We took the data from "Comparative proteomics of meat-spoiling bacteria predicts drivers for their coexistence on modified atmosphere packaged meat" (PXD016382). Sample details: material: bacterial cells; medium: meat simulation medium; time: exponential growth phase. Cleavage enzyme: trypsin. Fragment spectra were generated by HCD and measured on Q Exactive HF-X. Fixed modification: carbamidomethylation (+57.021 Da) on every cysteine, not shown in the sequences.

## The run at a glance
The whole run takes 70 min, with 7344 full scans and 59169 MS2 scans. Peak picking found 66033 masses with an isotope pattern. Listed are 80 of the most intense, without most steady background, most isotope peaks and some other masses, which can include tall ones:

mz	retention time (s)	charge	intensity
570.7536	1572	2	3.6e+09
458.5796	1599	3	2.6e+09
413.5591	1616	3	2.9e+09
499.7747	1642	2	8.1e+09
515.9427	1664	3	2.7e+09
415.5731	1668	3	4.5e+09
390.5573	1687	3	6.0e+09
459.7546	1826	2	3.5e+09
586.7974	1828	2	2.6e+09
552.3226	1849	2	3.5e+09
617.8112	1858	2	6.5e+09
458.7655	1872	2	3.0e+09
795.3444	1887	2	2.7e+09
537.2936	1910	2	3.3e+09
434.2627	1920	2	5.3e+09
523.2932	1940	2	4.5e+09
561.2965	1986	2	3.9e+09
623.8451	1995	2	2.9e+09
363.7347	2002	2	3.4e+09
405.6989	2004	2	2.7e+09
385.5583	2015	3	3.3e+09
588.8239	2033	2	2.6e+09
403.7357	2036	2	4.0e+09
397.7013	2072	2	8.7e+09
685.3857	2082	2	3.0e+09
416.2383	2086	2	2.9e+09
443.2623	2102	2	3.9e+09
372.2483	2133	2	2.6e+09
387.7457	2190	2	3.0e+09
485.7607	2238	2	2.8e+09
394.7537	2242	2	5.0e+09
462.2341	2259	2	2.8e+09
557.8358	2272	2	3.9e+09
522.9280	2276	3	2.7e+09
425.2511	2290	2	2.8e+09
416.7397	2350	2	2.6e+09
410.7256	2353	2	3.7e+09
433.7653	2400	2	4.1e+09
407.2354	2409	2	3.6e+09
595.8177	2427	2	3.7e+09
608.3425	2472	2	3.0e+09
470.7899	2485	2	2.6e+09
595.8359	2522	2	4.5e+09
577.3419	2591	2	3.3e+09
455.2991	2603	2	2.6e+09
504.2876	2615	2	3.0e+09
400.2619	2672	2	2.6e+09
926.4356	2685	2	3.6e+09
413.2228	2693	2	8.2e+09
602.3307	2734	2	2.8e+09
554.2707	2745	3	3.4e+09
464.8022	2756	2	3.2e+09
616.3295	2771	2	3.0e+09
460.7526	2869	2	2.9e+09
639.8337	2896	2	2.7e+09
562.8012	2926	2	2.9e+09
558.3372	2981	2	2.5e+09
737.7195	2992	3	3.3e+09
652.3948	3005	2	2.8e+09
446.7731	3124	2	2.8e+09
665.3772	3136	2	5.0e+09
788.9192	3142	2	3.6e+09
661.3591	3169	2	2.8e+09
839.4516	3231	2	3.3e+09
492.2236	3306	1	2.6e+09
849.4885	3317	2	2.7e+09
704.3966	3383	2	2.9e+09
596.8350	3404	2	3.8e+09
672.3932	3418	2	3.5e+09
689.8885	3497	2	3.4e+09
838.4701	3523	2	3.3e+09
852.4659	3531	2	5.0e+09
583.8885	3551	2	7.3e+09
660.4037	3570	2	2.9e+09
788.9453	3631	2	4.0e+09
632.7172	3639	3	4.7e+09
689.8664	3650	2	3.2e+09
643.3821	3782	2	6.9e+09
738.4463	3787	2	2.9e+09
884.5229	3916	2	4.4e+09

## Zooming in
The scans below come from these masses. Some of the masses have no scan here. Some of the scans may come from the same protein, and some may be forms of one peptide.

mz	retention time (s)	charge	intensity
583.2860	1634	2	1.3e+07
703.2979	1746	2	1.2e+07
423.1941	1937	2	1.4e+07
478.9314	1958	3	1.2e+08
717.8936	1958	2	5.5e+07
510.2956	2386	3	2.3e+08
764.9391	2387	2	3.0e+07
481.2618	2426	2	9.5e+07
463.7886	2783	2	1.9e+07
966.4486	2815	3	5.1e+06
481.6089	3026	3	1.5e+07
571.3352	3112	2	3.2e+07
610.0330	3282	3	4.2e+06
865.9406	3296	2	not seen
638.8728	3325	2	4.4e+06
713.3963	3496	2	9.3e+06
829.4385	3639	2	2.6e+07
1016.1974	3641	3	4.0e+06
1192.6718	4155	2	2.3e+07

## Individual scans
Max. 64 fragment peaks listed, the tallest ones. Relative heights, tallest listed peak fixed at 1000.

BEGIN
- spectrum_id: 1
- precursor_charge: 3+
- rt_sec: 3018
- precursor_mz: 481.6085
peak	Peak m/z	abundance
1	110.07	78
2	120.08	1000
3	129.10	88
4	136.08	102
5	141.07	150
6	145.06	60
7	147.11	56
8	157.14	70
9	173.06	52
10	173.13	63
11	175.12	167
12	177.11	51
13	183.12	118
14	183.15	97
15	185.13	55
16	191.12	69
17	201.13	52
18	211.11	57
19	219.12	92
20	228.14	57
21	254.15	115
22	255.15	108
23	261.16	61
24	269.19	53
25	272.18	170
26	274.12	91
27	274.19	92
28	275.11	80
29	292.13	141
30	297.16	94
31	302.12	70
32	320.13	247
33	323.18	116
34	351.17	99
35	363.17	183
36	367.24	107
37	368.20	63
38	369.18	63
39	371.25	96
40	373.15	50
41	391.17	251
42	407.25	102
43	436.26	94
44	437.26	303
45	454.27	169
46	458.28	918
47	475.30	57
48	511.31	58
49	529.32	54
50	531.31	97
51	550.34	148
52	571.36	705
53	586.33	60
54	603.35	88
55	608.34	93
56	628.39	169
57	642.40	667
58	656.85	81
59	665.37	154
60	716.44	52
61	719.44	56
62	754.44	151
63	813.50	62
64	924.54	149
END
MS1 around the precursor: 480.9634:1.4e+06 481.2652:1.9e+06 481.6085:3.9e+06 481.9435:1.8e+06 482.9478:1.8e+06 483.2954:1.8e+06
Fragment ions: imm(H) at 110.07 | imm(F) at 120.08 | imm(Y) at 136.08 | y1 at 175.12 | b2-NH3 at 211.11 | b2 at 228.14 | y2 at 274.19 | y3 at 437.26 | y9^2 at 531.31 | y4 at 550.34 | y11^2 at 608.34 | y12-NH3^2 at 656.85 | y12^2 at 665.37 | y6 at 754.44 | y8 at 924.54
Plausible peptides: {"LNGPHGIGFLYVR": "99%"}
Source protein: cysteine desulfurase (CNY62_09945, A0A1D2JWW4)
Probable second peptide in the scan: KWLTVPLQTLNK (3+, m/z 480.96): y1 at 147.11 | y2 at 261.16 | y4 at 475.30 | b4 at 529.32 | y5 at 603.35 | b5 at 628.39 | y6 at 716.44 | y7 at 813.50

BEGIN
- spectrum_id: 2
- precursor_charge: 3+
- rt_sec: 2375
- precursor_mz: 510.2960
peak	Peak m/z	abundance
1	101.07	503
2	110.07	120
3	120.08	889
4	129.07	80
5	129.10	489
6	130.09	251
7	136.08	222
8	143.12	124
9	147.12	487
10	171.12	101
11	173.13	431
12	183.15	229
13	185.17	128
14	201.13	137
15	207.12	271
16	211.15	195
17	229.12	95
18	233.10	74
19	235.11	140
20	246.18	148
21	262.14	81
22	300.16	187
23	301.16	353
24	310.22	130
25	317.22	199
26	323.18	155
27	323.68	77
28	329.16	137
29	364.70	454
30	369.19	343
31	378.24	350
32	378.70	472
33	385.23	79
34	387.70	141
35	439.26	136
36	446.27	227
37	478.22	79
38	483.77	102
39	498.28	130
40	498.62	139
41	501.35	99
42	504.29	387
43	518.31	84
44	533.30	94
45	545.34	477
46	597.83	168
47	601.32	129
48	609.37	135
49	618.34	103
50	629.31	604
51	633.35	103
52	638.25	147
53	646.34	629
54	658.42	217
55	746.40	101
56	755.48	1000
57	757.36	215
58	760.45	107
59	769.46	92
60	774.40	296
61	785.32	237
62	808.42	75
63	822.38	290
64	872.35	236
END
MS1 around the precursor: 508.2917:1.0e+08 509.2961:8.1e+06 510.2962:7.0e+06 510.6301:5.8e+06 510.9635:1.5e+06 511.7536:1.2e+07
Fragment ions: a1 at 101.07 | y1-H2O at 129.10 | y1-NH3 at 130.09 | imm(Y) at 136.08 | int AV-CO at 143.12 | y1 at 147.12 | int AV at 171.12 | int PL-CO at 183.15 | int VE-CO at 201.13 | int PL at 211.15 | int VE at 229.12 | y2 at 246.18 | int VEA at 300.16 | int PLV at 310.22 | y3 at 317.22 | b3-NH3 at 369.19 | y7^2 at 378.24 | b6-H2O^2 at 378.70 | b6^2 at 387.70 | int PLVE at 439.26 | y4 at 446.27 | b8-H2O^2 at 483.77 | precursor-H2O^3 at 504.29 | b9-H2O^2 at 533.30 | y5 at 545.34 | b10-H2O^2 at 597.83 | int PLVEAV at 609.37 | a5 at 618.34 | b5-NH3 at 629.31 | b11-H2O^2 at 633.35 | b5 at 646.34 | y6 at 658.42 | a6 at 746.40 | y7 at 755.48 | b6 at 774.40
Plausible peptides: {"QTRPYQPLVEAVK": "99%"}
Source protein: Alpha-acetolactate decarboxylase (budA, A0A1D2KW41)
Probable second peptide in the scan: FSFCTDDK (2+, m/z 510.22): b2 at 235.11 | y2 at 262.14 | y4 at 478.22 | y5 at 638.25 | y6 at 785.32 | y7 at 872.35

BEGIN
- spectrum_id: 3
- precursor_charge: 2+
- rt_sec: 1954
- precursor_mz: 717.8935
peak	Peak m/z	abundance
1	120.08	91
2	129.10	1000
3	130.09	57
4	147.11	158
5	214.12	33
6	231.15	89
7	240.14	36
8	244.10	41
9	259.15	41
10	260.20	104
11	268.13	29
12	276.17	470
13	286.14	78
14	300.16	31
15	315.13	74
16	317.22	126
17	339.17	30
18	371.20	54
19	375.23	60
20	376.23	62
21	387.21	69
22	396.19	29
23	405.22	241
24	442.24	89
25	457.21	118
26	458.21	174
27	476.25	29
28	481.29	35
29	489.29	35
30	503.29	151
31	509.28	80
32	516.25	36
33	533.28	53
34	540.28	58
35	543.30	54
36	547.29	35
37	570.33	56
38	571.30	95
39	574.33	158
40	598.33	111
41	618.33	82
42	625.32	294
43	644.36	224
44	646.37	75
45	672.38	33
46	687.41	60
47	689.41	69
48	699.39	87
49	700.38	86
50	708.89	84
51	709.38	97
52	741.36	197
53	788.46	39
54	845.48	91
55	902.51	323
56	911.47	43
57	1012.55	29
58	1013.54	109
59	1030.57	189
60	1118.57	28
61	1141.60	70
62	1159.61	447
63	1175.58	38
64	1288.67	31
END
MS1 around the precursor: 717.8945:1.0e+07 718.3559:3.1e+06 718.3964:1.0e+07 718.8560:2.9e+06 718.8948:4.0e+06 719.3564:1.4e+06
Fragment ions: imm(F) at 120.08 | y1-H2O at 129.10 | y1-NH3 at 130.09 | y1 at 147.11 | int GEG at 244.10 | b2-NH3 at 259.15 | y2 at 260.20 | b2 at 276.17 | int EGI at 300.16 | int EQG at 315.13 | y3 at 317.22 | int IAGE at 371.20 | b3-H2O at 387.21 | b3 at 405.22 | y5 at 503.29 | b4-NH3 at 516.25 | b4 at 533.28 | y6 at 574.33 | y13^2 at 644.36 | y7 at 687.41 | precursor-H2O^2 at 708.89 | precursor-NH3^2 at 709.38 | y8 at 788.46 | y9 at 845.48 | y10 at 902.51 | y11-H2O at 1012.55 | y11-NH3 at 1013.54 | y11 at 1030.57 | b11 at 1118.57 | y12-H2O at 1141.60 | y12 at 1159.61 | b12 at 1175.58 | b13 at 1288.67
Plausible peptides: {"FKEQGGTIAGEGIK": "99%"}
Source protein: Flavodoxin (ykuP, A0A1D2K8N1)

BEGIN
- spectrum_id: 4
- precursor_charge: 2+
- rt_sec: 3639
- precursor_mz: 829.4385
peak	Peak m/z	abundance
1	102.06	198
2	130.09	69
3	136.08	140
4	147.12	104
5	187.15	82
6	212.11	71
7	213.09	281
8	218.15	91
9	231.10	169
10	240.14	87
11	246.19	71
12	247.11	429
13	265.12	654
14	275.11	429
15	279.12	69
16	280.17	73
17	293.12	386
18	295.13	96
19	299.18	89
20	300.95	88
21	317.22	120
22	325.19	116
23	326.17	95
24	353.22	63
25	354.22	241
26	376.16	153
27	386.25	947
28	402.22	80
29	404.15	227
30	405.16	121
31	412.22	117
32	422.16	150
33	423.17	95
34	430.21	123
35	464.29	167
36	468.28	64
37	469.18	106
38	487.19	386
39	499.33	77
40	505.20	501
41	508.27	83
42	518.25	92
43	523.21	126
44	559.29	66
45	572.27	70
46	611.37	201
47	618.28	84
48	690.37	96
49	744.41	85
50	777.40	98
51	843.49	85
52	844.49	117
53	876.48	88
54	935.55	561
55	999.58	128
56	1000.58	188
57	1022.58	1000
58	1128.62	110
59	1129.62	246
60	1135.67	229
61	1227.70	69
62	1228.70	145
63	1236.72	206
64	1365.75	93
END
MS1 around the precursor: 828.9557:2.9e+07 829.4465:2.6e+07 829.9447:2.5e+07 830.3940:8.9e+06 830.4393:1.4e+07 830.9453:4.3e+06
Fragment ions: a1 at 102.06 | y1-NH3 at 130.09 | imm(Y) at 136.08 | y1 at 147.12 | int PN at 212.11 | int ET-H2O at 213.09 | int ET at 231.10 | y2 at 246.19 | a2 at 265.12 | b2-H2O at 275.11 | b2 at 293.12 | y3 at 317.22 | int PNI at 325.19 | b3-H2O at 404.15 | int ISPN at 412.22 | b3 at 422.16 | y4 at 464.29 | y8^2 at 468.28 | b4-H2O at 505.20 | b4 at 523.21 | y5 at 611.37 | b5-H2O at 618.28 | int PNIFFA at 690.37 | y8 at 935.55 | y9 at 1022.58 | y10 at 1135.67 | y11 at 1236.72 | y12 at 1365.75
Plausible peptides: {"EYETISPNIFFAVK": "99%"}
Source protein: Alpha-acetolactate decarboxylase (budA, A0A1D2KW41)
Probable second peptide in the scan: AGLGMVEGVVNMIPAAK (2+, m/z 828.96): y2 at 218.15 | b4 at 299.18 | y4 at 386.25 | y5 at 499.33 | y7 at 744.41 | y8 at 843.49 | y10 at 999.58 | y11 at 1128.62 | y12 at 1227.70

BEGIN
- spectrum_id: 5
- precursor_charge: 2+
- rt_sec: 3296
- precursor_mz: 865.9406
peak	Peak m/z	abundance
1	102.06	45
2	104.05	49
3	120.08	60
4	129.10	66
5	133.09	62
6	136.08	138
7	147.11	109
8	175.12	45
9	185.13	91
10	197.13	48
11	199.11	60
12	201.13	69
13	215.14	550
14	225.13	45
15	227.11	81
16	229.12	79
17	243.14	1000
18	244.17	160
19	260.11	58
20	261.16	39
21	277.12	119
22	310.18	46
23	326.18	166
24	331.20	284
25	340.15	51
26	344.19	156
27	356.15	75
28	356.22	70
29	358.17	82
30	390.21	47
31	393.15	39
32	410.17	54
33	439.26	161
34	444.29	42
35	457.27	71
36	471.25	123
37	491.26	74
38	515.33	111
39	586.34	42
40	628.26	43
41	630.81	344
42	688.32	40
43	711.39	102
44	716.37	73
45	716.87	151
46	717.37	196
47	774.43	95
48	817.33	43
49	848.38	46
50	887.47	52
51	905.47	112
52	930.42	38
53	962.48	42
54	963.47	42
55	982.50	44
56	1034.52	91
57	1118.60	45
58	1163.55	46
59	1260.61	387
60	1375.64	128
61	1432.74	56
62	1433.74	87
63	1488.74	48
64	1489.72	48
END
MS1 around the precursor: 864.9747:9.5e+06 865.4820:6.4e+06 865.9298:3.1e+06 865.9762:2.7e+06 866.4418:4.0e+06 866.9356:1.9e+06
Fragment ions: imm(E) at 102.06 | imm(M) at 104.05 | y1-H2O at 129.10 | y1 at 147.11 | int AI at 185.13 | int PE-CO at 199.11 | int IS at 201.13 | a2 at 215.14 | b2-H2O at 225.13 | int PE at 227.11 | int ID at 229.12 | b2 at 243.14 | y2 at 244.17 | int CV at 260.11 | int IDP at 326.18 | y3 at 331.20 | int EID-H2O at 340.15 | int PEE at 356.15 | b3 at 356.22 | int EID at 358.17 | y4 at 444.29 | b4 at 471.25 | y5 at 515.33 | y11^2 at 630.81 | y12^2 at 688.32 | y7 at 774.43 | y8-H2O at 887.47 | y8 at 905.47 | y9 at 1034.52 | y10 at 1163.55 | y11 at 1260.61 | y12 at 1375.64 | y13 at 1488.74
Plausible peptides: {"LEIDPEEMCVAISPK": "90%"}
Source protein: NAD(P)/FAD-dependent oxidoreductase (CNY62_09535, A0A1D2KAW5)

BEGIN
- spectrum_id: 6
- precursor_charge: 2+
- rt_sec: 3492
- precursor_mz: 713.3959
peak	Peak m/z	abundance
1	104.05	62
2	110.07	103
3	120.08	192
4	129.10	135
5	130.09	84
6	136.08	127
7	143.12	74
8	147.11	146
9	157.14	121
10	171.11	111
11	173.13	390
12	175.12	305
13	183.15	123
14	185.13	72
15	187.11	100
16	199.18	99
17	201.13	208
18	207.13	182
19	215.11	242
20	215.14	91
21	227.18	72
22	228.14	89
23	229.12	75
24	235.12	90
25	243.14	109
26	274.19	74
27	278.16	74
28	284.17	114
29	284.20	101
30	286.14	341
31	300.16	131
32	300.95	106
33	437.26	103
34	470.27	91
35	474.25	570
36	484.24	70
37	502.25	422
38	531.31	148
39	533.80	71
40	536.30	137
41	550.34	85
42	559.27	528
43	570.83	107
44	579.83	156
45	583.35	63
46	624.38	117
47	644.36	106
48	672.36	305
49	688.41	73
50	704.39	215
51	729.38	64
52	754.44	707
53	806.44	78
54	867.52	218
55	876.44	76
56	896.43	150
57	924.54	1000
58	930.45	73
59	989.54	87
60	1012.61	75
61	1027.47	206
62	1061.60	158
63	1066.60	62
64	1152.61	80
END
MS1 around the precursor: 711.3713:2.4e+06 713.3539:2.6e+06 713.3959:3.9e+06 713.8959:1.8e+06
Compared with scan 1, this peptide measures about 17.03 Da lighter. Recurring here: that scan's y1, y2, y3, y4, y6, y8 and y9^2.
Fragment ions: imm(H) at 110.07 | imm(F) at 120.08 | imm(Y) at 136.08 | int GI-CO at 143.12 | int GI at 171.11 | y1 at 175.12 | int PH-CO at 207.13 | int GIG at 228.14 | int PH at 235.12 | y2 at 274.19 | y3 at 437.26 | a5 at 474.25 | b5-H2O at 484.24 | b5 at 502.25 | y9^2 at 531.31 | y4 at 550.34 | b6 at 559.27 | y10^2 at 579.83 | a7 at 644.36 | b7 at 672.36 | precursor-H2O^2 at 704.39 | b8 at 729.38 | y6 at 754.44 | y7 at 867.52 | b9 at 876.44 | y8 at 924.54 | b10 at 989.54 | y9 at 1061.60 | b11 at 1152.61
Plausible peptides: {"LN[Ammonia-loss]GPHGIGFLYVR": "50%"}
Source protein: cysteine desulfurase (CNY62_09945, A0A1D2JWW4), if the peptide is right

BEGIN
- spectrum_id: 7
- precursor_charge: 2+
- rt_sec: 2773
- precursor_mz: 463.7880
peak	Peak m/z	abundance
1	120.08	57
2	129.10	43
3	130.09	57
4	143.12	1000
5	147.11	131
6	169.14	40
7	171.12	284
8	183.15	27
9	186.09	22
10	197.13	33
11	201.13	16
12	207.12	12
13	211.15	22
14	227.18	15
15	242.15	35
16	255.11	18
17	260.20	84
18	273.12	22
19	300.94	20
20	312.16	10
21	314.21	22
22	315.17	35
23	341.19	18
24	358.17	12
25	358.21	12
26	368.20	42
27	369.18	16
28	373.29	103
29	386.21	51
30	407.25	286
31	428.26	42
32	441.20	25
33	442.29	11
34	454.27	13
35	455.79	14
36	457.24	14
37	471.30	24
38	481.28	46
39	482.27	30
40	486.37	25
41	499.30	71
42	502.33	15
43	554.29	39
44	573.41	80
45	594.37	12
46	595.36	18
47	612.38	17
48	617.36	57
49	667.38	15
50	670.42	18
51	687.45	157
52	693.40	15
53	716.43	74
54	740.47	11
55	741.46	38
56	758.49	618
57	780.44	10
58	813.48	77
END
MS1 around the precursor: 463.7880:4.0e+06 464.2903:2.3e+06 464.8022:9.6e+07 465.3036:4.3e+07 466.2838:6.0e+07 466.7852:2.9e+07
Fragment ions: y1-H2O at 129.10 | y1-NH3 at 130.09 | y1 at 147.11 | a2 at 183.15 | b2 at 211.15 | y2 at 260.20 | int PVD at 312.16 | y3 at 373.29 | y7^2 at 407.25 | int PVDE at 441.20 | int VDEI at 457.24 | y4 at 502.33 | b5 at 554.29 | y5 at 617.36 | b6 at 667.38 | y6 at 716.43 | y7 at 813.48
Plausible peptides: {"LPVDEIIK": "99%"}
Source protein: NAD(P)/FAD-dependent oxidoreductase (CNY62_09535, A0A1D2KAW5)

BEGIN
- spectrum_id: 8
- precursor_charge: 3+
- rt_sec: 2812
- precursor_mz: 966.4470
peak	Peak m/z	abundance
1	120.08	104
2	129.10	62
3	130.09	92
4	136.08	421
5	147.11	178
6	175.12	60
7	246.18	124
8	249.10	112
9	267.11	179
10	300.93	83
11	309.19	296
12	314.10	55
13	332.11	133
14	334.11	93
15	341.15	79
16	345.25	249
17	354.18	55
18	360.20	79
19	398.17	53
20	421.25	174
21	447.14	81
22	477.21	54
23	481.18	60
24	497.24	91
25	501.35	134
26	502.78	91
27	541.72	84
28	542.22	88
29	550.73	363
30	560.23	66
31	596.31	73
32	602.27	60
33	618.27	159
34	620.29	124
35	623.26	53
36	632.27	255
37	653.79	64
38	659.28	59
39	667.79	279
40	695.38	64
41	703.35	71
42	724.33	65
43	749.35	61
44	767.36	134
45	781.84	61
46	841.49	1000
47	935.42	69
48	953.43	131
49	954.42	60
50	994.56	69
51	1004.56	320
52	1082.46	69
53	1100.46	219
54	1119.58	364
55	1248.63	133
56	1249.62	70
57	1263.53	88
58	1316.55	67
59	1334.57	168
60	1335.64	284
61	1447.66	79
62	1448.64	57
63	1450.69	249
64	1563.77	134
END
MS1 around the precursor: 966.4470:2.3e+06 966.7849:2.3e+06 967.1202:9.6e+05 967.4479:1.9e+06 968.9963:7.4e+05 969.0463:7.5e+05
Fragment ions: imm(F) at 120.08 | y1-H2O at 129.10 | y1-NH3 at 130.09 | imm(Y) at 136.08 | y1 at 147.11 | y2 at 246.18 | b2-H2O at 249.10 | b2 at 267.11 | int DSE-H2O at 314.10 | int DSE at 332.11 | int GEM[Oxidation] at 334.11 | int PNE at 341.15 | y3 at 345.25 | int PQQ at 354.18 | int PNEG at 398.17 | y8^2 at 421.25 | int DSED at 447.14 | b8^2 at 477.21 | int FGEM[Oxidation] at 481.18 | int PNEGV at 497.24 | y5 at 501.35 | y9^2 at 502.78 | b9-H2O^2 at 541.72 | b9-NH3^2 at 542.22 | b9^2 at 550.73 | int PNEGVV at 596.31 | b5-H2O at 602.27 | b5 at 620.29 | b10-H2O^2 at 623.26 | b10^2 at 632.27 | b11-NH3^2 at 659.28 | b11^2 at 667.79 | b12^2 at 724.33 | b6-H2O at 749.35 | b6 at 767.36 | b13^2 at 781.84 | y8 at 841.49 | b8-H2O at 935.42 | b8 at 953.43 | y9 at 1004.56 | b9-H2O at 1082.46 | b9 at 1100.46 | y10 at 1119.58 | y11 at 1248.63 | b10 at 1263.53 | b11-H2O at 1316.55 | b11 at 1334.57 | b12 at 1447.66 | y13 at 1450.69 | y14 at 1563.77
Plausible peptides: {"EHPQQFGEM[Oxidation]YALDSEDYPNEGVVVK": "99%"}
Source protein: Ribosomal protein L11 methyltransferase (prmA, A0A1D2L8J4)

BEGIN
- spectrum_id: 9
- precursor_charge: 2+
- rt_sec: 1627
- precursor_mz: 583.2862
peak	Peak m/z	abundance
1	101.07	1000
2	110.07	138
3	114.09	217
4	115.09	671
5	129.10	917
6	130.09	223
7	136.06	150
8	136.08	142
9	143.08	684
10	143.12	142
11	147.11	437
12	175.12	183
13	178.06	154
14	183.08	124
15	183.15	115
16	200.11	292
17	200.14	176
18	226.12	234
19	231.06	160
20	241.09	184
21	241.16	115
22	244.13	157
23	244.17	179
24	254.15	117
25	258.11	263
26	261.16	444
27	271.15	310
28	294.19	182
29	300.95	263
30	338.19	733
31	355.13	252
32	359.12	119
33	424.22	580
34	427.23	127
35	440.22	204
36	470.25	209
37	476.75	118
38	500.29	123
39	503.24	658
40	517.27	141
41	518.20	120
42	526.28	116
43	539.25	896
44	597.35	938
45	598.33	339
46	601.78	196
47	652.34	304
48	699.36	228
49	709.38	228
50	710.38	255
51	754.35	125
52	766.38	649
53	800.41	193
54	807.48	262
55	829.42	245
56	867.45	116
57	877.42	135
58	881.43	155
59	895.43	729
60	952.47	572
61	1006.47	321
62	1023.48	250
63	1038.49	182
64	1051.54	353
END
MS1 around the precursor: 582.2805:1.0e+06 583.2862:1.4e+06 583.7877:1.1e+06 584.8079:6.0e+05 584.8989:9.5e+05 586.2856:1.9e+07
Fragment ions: imm(Q) at 101.07 | a2 at 115.09 | y1-H2O at 129.10 | y1-NH3 at 130.09 | imm(Y) at 136.08 | b2 at 143.08 | y1 at 147.11 | y2-NH3 at 244.13 | y2 at 261.16 | b3 at 271.15 | y3 at 424.22 | y8-H2O^2 at 503.24 | y4 at 539.25 | y5 at 652.34 | y6 at 766.38 | y7-H2O at 877.42 | y7 at 895.43 | y8-NH3 at 1006.47 | y8 at 1023.48
Plausible peptides: {"AAQENIDYNK": "99%"}
Source protein: Ribosomal protein L11 methyltransferase (prmA, A0A1D2L8J4)

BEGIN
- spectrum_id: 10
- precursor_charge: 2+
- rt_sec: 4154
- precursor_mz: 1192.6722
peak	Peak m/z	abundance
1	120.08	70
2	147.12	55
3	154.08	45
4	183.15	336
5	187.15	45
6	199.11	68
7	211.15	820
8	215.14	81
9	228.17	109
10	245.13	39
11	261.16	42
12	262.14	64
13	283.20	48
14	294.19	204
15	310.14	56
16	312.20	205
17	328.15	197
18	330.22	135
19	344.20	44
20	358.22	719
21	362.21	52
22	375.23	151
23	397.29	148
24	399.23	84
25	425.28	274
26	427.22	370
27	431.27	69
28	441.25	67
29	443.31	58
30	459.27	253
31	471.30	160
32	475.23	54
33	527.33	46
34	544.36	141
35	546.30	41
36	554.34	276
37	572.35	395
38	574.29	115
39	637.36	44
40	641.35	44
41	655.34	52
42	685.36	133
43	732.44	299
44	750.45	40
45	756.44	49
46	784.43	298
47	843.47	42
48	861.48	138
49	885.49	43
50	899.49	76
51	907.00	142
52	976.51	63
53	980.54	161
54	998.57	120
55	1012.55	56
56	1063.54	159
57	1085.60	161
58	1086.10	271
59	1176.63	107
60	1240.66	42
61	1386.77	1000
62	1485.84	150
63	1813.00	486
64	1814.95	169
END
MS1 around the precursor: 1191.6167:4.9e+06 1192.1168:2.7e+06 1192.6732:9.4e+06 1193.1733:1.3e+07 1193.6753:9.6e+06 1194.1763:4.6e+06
Fragment ions: imm(F) at 120.08 | y1 at 147.12 | int PL-CO at 183.15 | a2 at 187.15 | int TP at 199.11 | int PL at 211.15 | b2 at 215.14 | int FP at 245.13 | int LF at 261.16 | y2 at 262.14 | b3-H2O at 294.19 | int PTE-H2O at 310.14 | b3 at 312.20 | int PTE at 328.15 | int PLF at 358.22 | y3 at 375.23 | a4 at 397.29 | b4 at 425.28 | int PTEV at 427.22 | int TPLF at 459.27 | int PFIL at 471.30 | int FPTE at 475.23 | a5 at 544.36 | b5-H2O at 554.34 | b5 at 572.35 | int PTEVPI at 637.36 | int PILSDE at 655.34 | int PLFPTE at 685.36 | y6 at 732.44 | y7-H2O at 843.47 | y7 at 861.48 | b8 at 899.49 | y16^2 at 907.00 | y8 at 976.51 | y17^2 at 980.54 | b9 at 998.57 | y9 at 1063.54 | y19^2 at 1085.60 | y19^2 iso1 at 1086.10 | y10 at 1176.63 | y12 at 1386.77 | y13 at 1485.84 | y16 at 1813.00
Plausible peptides: {"ITPLFPTEVPILSDEPFILDK": "99%"}
Source protein: NAD(P)/FAD-dependent oxidoreductase (CNY62_09535, A0A1D2KAW5)

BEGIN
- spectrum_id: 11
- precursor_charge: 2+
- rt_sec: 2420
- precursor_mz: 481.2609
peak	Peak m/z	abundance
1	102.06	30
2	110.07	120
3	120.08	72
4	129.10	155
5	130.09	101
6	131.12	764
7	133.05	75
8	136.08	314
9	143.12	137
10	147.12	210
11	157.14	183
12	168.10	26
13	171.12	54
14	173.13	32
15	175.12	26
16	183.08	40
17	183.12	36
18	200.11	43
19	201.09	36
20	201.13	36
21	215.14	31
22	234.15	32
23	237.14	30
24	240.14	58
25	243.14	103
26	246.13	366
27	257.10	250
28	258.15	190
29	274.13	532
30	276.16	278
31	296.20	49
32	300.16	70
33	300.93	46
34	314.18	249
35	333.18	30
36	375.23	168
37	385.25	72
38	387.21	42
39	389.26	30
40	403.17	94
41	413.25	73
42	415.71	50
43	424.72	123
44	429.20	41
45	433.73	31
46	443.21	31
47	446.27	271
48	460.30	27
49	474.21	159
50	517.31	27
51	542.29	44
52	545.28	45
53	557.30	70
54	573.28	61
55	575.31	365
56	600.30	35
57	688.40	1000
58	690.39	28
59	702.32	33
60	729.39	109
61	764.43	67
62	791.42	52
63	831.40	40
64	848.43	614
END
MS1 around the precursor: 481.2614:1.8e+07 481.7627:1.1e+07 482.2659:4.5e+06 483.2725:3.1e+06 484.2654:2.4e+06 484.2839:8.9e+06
Fragment ions: imm(E) at 102.06 | y1-H2O at 129.10 | y1-NH3 at 130.09 | imm(C(cam)) at 133.05 | int AV-CO at 143.12 | y1 at 147.12 | int AV at 171.12 | int EA-H2O at 183.08 | int EA at 201.09 | int LE-CO at 215.14 | int LE at 243.14 | a2 at 246.13 | y2-H2O at 258.15 | b2 at 274.13 | y2 at 276.16 | int EAV at 300.16 | int LEA at 314.18 | y3 at 375.23 | b3 at 387.21 | int CLE at 403.17 | int LEAV at 413.25 | y7-H2O^2 at 415.71 | y7^2 at 424.72 | int EAVE at 429.20 | y4 at 446.27 | int CLEA at 474.21 | y5-H2O at 557.30 | y5 at 575.31 | y6 at 688.40 | y7-NH3 at 831.40 | y7 at 848.43
Plausible peptides: {"LCLEAVEK": "99%"}
Source protein: Ribosomal protein L11 methyltransferase (prmA, A0A1D2L8J4)

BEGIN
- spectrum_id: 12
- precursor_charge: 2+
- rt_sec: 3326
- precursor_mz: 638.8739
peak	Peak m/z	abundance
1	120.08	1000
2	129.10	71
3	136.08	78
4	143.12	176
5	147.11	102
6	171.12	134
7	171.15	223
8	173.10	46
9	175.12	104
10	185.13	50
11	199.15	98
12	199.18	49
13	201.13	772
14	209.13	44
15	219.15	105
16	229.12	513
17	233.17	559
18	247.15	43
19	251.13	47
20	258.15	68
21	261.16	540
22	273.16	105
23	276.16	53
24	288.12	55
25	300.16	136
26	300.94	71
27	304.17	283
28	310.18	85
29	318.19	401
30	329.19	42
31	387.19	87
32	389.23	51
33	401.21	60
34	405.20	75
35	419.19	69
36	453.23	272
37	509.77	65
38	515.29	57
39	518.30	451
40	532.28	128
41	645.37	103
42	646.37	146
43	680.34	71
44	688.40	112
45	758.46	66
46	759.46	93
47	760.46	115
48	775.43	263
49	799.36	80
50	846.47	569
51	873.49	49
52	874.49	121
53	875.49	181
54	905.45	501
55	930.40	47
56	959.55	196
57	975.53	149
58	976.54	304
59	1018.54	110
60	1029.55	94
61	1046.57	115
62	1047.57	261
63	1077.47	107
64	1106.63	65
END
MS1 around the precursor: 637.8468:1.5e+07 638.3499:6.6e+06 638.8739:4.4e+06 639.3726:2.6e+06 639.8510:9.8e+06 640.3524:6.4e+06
Fragment ions: imm(F) at 120.08 | y1-H2O at 129.10 | a2 at 143.12 | y1 at 147.11 | b2 at 171.12 | y2-H2O at 258.15 | y2 at 276.16 | b3 at 318.19 | int IASG at 329.19 | y3-H2O at 387.19 | y3 at 405.20 | b7 at 646.37 | y6 at 688.40 | y7 at 775.43 | y8 at 846.47 | y9 at 959.55 | y10 at 1106.63
Plausible peptides: {"GLFIASGIIEEK": "99%"}
Source protein: Ribosomal protein L11 methyltransferase (prmA, A0A1D2L8J4)

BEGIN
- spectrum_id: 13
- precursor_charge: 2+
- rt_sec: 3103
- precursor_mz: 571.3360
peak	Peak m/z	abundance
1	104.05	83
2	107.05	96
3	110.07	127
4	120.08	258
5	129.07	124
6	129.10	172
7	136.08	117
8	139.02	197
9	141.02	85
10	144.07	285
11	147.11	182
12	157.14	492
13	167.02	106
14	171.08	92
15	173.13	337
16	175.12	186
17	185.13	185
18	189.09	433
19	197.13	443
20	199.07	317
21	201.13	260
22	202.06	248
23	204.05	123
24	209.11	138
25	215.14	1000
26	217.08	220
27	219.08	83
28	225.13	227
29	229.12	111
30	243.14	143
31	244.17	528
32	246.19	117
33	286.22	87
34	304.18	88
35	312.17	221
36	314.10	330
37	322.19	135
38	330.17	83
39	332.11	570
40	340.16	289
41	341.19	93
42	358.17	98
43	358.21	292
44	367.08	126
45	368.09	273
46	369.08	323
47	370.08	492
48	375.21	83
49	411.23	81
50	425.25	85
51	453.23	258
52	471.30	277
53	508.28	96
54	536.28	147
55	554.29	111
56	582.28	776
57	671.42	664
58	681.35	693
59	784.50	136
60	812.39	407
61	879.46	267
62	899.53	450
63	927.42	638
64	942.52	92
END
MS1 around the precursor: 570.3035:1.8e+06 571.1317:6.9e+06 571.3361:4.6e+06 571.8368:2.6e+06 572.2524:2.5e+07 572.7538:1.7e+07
Fragment ions: y1-H2O at 129.10 | y1 at 147.11 | a2 at 215.14 | b2-H2O at 225.13 | b2 at 243.14 | y2 at 244.17 | a3 at 330.17 | b3-H2O at 340.16 | y3-NH3 at 341.19 | b3 at 358.17 | y3 at 358.21 | y4 at 471.30 | b5-H2O at 554.29 | y6 at 671.42 | y7 at 784.50 | y8 at 899.53
Plausible peptides: {"EIDLTVLNPK": "99%"}
Source protein: NAD(P)/FAD-dependent oxidoreductase (CNY62_09535, A0A1D2KAW5)
Probable second peptide in the scan: DTDMVEMFR (2+, m/z 572.25): y1 at 175.12 | b2 at 217.08 | y2 at 322.19 | b3 at 332.11 | y3 at 453.23 | y4 at 582.28 | y5 at 681.35 | y6 at 812.39 | y7 at 927.42

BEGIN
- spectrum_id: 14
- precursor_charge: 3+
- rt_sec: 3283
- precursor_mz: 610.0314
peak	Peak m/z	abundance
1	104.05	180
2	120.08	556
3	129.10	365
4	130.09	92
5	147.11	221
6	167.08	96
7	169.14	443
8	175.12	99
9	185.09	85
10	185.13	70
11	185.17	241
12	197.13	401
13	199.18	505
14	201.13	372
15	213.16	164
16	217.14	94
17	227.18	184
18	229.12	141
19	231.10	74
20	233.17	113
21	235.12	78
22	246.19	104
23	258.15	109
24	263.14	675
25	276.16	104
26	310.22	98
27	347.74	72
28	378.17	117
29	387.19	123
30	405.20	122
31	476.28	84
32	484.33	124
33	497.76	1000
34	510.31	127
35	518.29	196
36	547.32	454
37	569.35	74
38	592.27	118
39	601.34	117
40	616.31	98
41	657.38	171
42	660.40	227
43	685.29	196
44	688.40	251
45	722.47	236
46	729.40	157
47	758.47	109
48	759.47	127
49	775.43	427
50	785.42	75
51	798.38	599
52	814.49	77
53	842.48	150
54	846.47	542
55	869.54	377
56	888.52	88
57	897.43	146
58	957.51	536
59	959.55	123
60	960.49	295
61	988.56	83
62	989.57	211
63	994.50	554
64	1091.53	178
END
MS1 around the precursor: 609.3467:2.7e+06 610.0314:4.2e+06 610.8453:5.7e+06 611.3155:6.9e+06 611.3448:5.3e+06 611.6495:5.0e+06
Compared with scan 12, the neutral mass is about 551.34 Da heavier. Shared peaks include that scan's y1, y2, y3, y6, y7, y8 and y9. Shifted by that mass: that scan's b2 to 722.47 (b7 here), b3 to 869.54 (b8 here).
Fragment ions: imm(F) at 120.08 | y1-H2O at 129.10 | y1-NH3 at 130.09 | y1 at 147.11 | a2 at 185.17 | b2 at 213.16 | y2-H2O at 258.15 | y2 at 276.16 | y3-H2O at 387.19 | y3 at 405.20 | y4 at 518.29 | y6 at 688.40 | b7 at 722.47 | y7 at 775.43 | y8 at 846.47 | b8 at 869.54 | y9 at 959.55
Plausible peptides: {"VLKPNGLFIASGIIEEK": "99%"}
Source protein: Ribosomal protein L11 methyltransferase (prmA, A0A1D2L8J4)

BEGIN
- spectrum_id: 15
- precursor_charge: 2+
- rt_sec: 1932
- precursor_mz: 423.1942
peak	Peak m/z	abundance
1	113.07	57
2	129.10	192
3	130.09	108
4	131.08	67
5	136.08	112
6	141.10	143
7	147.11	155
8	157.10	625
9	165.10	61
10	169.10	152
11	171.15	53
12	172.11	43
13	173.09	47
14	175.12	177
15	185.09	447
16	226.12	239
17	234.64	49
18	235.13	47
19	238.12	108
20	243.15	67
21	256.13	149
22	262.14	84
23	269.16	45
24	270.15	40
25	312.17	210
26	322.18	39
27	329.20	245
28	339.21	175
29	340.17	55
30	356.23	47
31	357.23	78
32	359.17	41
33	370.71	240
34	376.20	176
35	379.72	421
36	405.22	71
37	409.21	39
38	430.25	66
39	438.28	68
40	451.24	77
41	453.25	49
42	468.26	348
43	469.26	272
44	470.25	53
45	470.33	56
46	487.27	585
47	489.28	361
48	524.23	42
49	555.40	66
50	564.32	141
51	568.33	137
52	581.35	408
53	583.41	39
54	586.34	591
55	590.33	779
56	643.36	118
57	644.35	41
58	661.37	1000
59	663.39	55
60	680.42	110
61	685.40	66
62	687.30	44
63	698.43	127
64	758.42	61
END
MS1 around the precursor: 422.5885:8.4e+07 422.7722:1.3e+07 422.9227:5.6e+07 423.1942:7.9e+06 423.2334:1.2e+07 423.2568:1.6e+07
Fragment ions: y1-H2O at 129.10 | y1-NH3 at 130.09 | a2 at 131.08 | imm(Y) at 136.08 | y1 at 147.11 | y2 at 262.14 | y3 at 409.21 | y4 at 524.23 | y5 at 687.30
Plausible peptides: {"GTYDFDK": "90%"}
Source protein: NAD(P)/FAD-dependent oxidoreductase (CNY62_09535, A0A1D2KAW5)
Probable second peptide in the scan: KNPQIVVGTPGR (3+, m/z 422.59): y1 at 175.12 | b2 at 243.15 | y3 at 329.20 | y4 at 430.25 | b4 at 468.26 | y5 at 487.27 | b5 at 581.35 | y6 at 586.34 | b6 at 680.42

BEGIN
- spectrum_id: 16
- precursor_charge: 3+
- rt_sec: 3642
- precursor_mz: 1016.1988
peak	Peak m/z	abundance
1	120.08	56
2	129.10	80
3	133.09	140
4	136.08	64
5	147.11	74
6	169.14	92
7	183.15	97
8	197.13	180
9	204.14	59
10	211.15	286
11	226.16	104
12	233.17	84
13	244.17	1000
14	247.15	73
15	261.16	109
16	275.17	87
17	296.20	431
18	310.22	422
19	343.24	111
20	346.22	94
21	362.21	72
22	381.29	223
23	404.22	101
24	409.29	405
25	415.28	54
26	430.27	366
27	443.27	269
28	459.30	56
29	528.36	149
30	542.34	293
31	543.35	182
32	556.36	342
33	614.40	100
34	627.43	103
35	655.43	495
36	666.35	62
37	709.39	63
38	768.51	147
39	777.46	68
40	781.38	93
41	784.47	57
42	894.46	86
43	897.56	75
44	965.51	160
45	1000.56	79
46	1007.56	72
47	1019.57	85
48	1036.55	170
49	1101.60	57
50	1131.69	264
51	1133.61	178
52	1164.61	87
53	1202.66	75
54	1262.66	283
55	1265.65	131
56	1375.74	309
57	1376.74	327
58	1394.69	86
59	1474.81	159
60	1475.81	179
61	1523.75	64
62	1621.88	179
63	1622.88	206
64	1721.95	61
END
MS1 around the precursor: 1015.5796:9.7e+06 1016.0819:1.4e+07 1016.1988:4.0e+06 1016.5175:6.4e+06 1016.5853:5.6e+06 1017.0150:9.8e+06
Fragment ions: imm(Y) at 136.08 | y9 at 1000.56 | y10 at 1101.60 | y11 at 1202.66
Plausible peptides: {"AAQENIDYNKVDGVVEVTTGNLLEGIER": "60%"}
Source protein: Ribosomal protein L11 methyltransferase (prmA, A0A1D2L8J4), if the peptide is right

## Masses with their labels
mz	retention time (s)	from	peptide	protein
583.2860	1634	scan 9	AAQENIDYNK	prmA
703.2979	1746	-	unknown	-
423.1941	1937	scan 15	GTYDFDK	NAD(P)/FAD-dependent oxidoreductase (A0A1D2KAW5)
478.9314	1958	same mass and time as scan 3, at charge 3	FKEQGGTIAGEGIK	ykuP
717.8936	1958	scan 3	FKEQGGTIAGEGIK	ykuP
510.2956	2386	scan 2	QTRPYQPLVEAVK	budA
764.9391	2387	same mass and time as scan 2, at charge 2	QTRPYQPLVEAVK	budA
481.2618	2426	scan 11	LCLEAVEK	prmA
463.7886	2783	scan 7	LPVDEIIK	NAD(P)/FAD-dependent oxidoreductase (A0A1D2KAW5)
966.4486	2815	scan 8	EHPQQFGEM[Oxidation]YALDSEDYPNEGVVVK	prmA
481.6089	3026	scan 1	LNGPHGIGFLYVR	cysteine desulfurase (A0A1D2JWW4)
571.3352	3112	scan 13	EIDLTVLNPK	NAD(P)/FAD-dependent oxidoreductase (A0A1D2KAW5)
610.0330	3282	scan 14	VLKPNGLFIASGIIEEK	prmA
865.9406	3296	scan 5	LEIDPEEMCVAISPK	NAD(P)/FAD-dependent oxidoreductase (A0A1D2KAW5)
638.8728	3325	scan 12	GLFIASGIIEEK	prmA
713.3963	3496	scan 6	LN[Ammonia-loss]GPHGIGFLYVR (uncertain)	cysteine desulfurase (A0A1D2JWW4), if the peptide is right
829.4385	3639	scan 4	EYETISPNIFFAVK	budA
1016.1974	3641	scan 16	AAQENIDYNKVDGVVEVTTGNLLEGIER (uncertain)	prmA, if the peptide is right
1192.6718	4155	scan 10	ITPLFPTEVPILSDEPFILDK	NAD(P)/FAD-dependent oxidoreductase (A0A1D2KAW5)

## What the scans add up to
- Scans 2 and 4: 2 peptides of Alpha-acetolactate decarboxylase (budA, A0A1D2KW41). These scans cover residues 106-119 and 135-147 of its 240 residues.
- Scans 5, 7, 10, 13 and 15: 5 peptides of NAD(P)/FAD-dependent oxidoreductase (CNY62_09535, A0A1D2KAW5). These scans cover residues 55-62, 188-208, 217-226, 319-333 and 351-357 of its 431 residues.
- Scans 8, 9, 11, 12 and 14: 5 peptides of Ribosomal protein L11 methyltransferase (prmA, A0A1D2L8J4). These scans cover residues 41-65, 164-171, 213-222 and 264-280 of its 313 residues. Scan 16 may belong here too.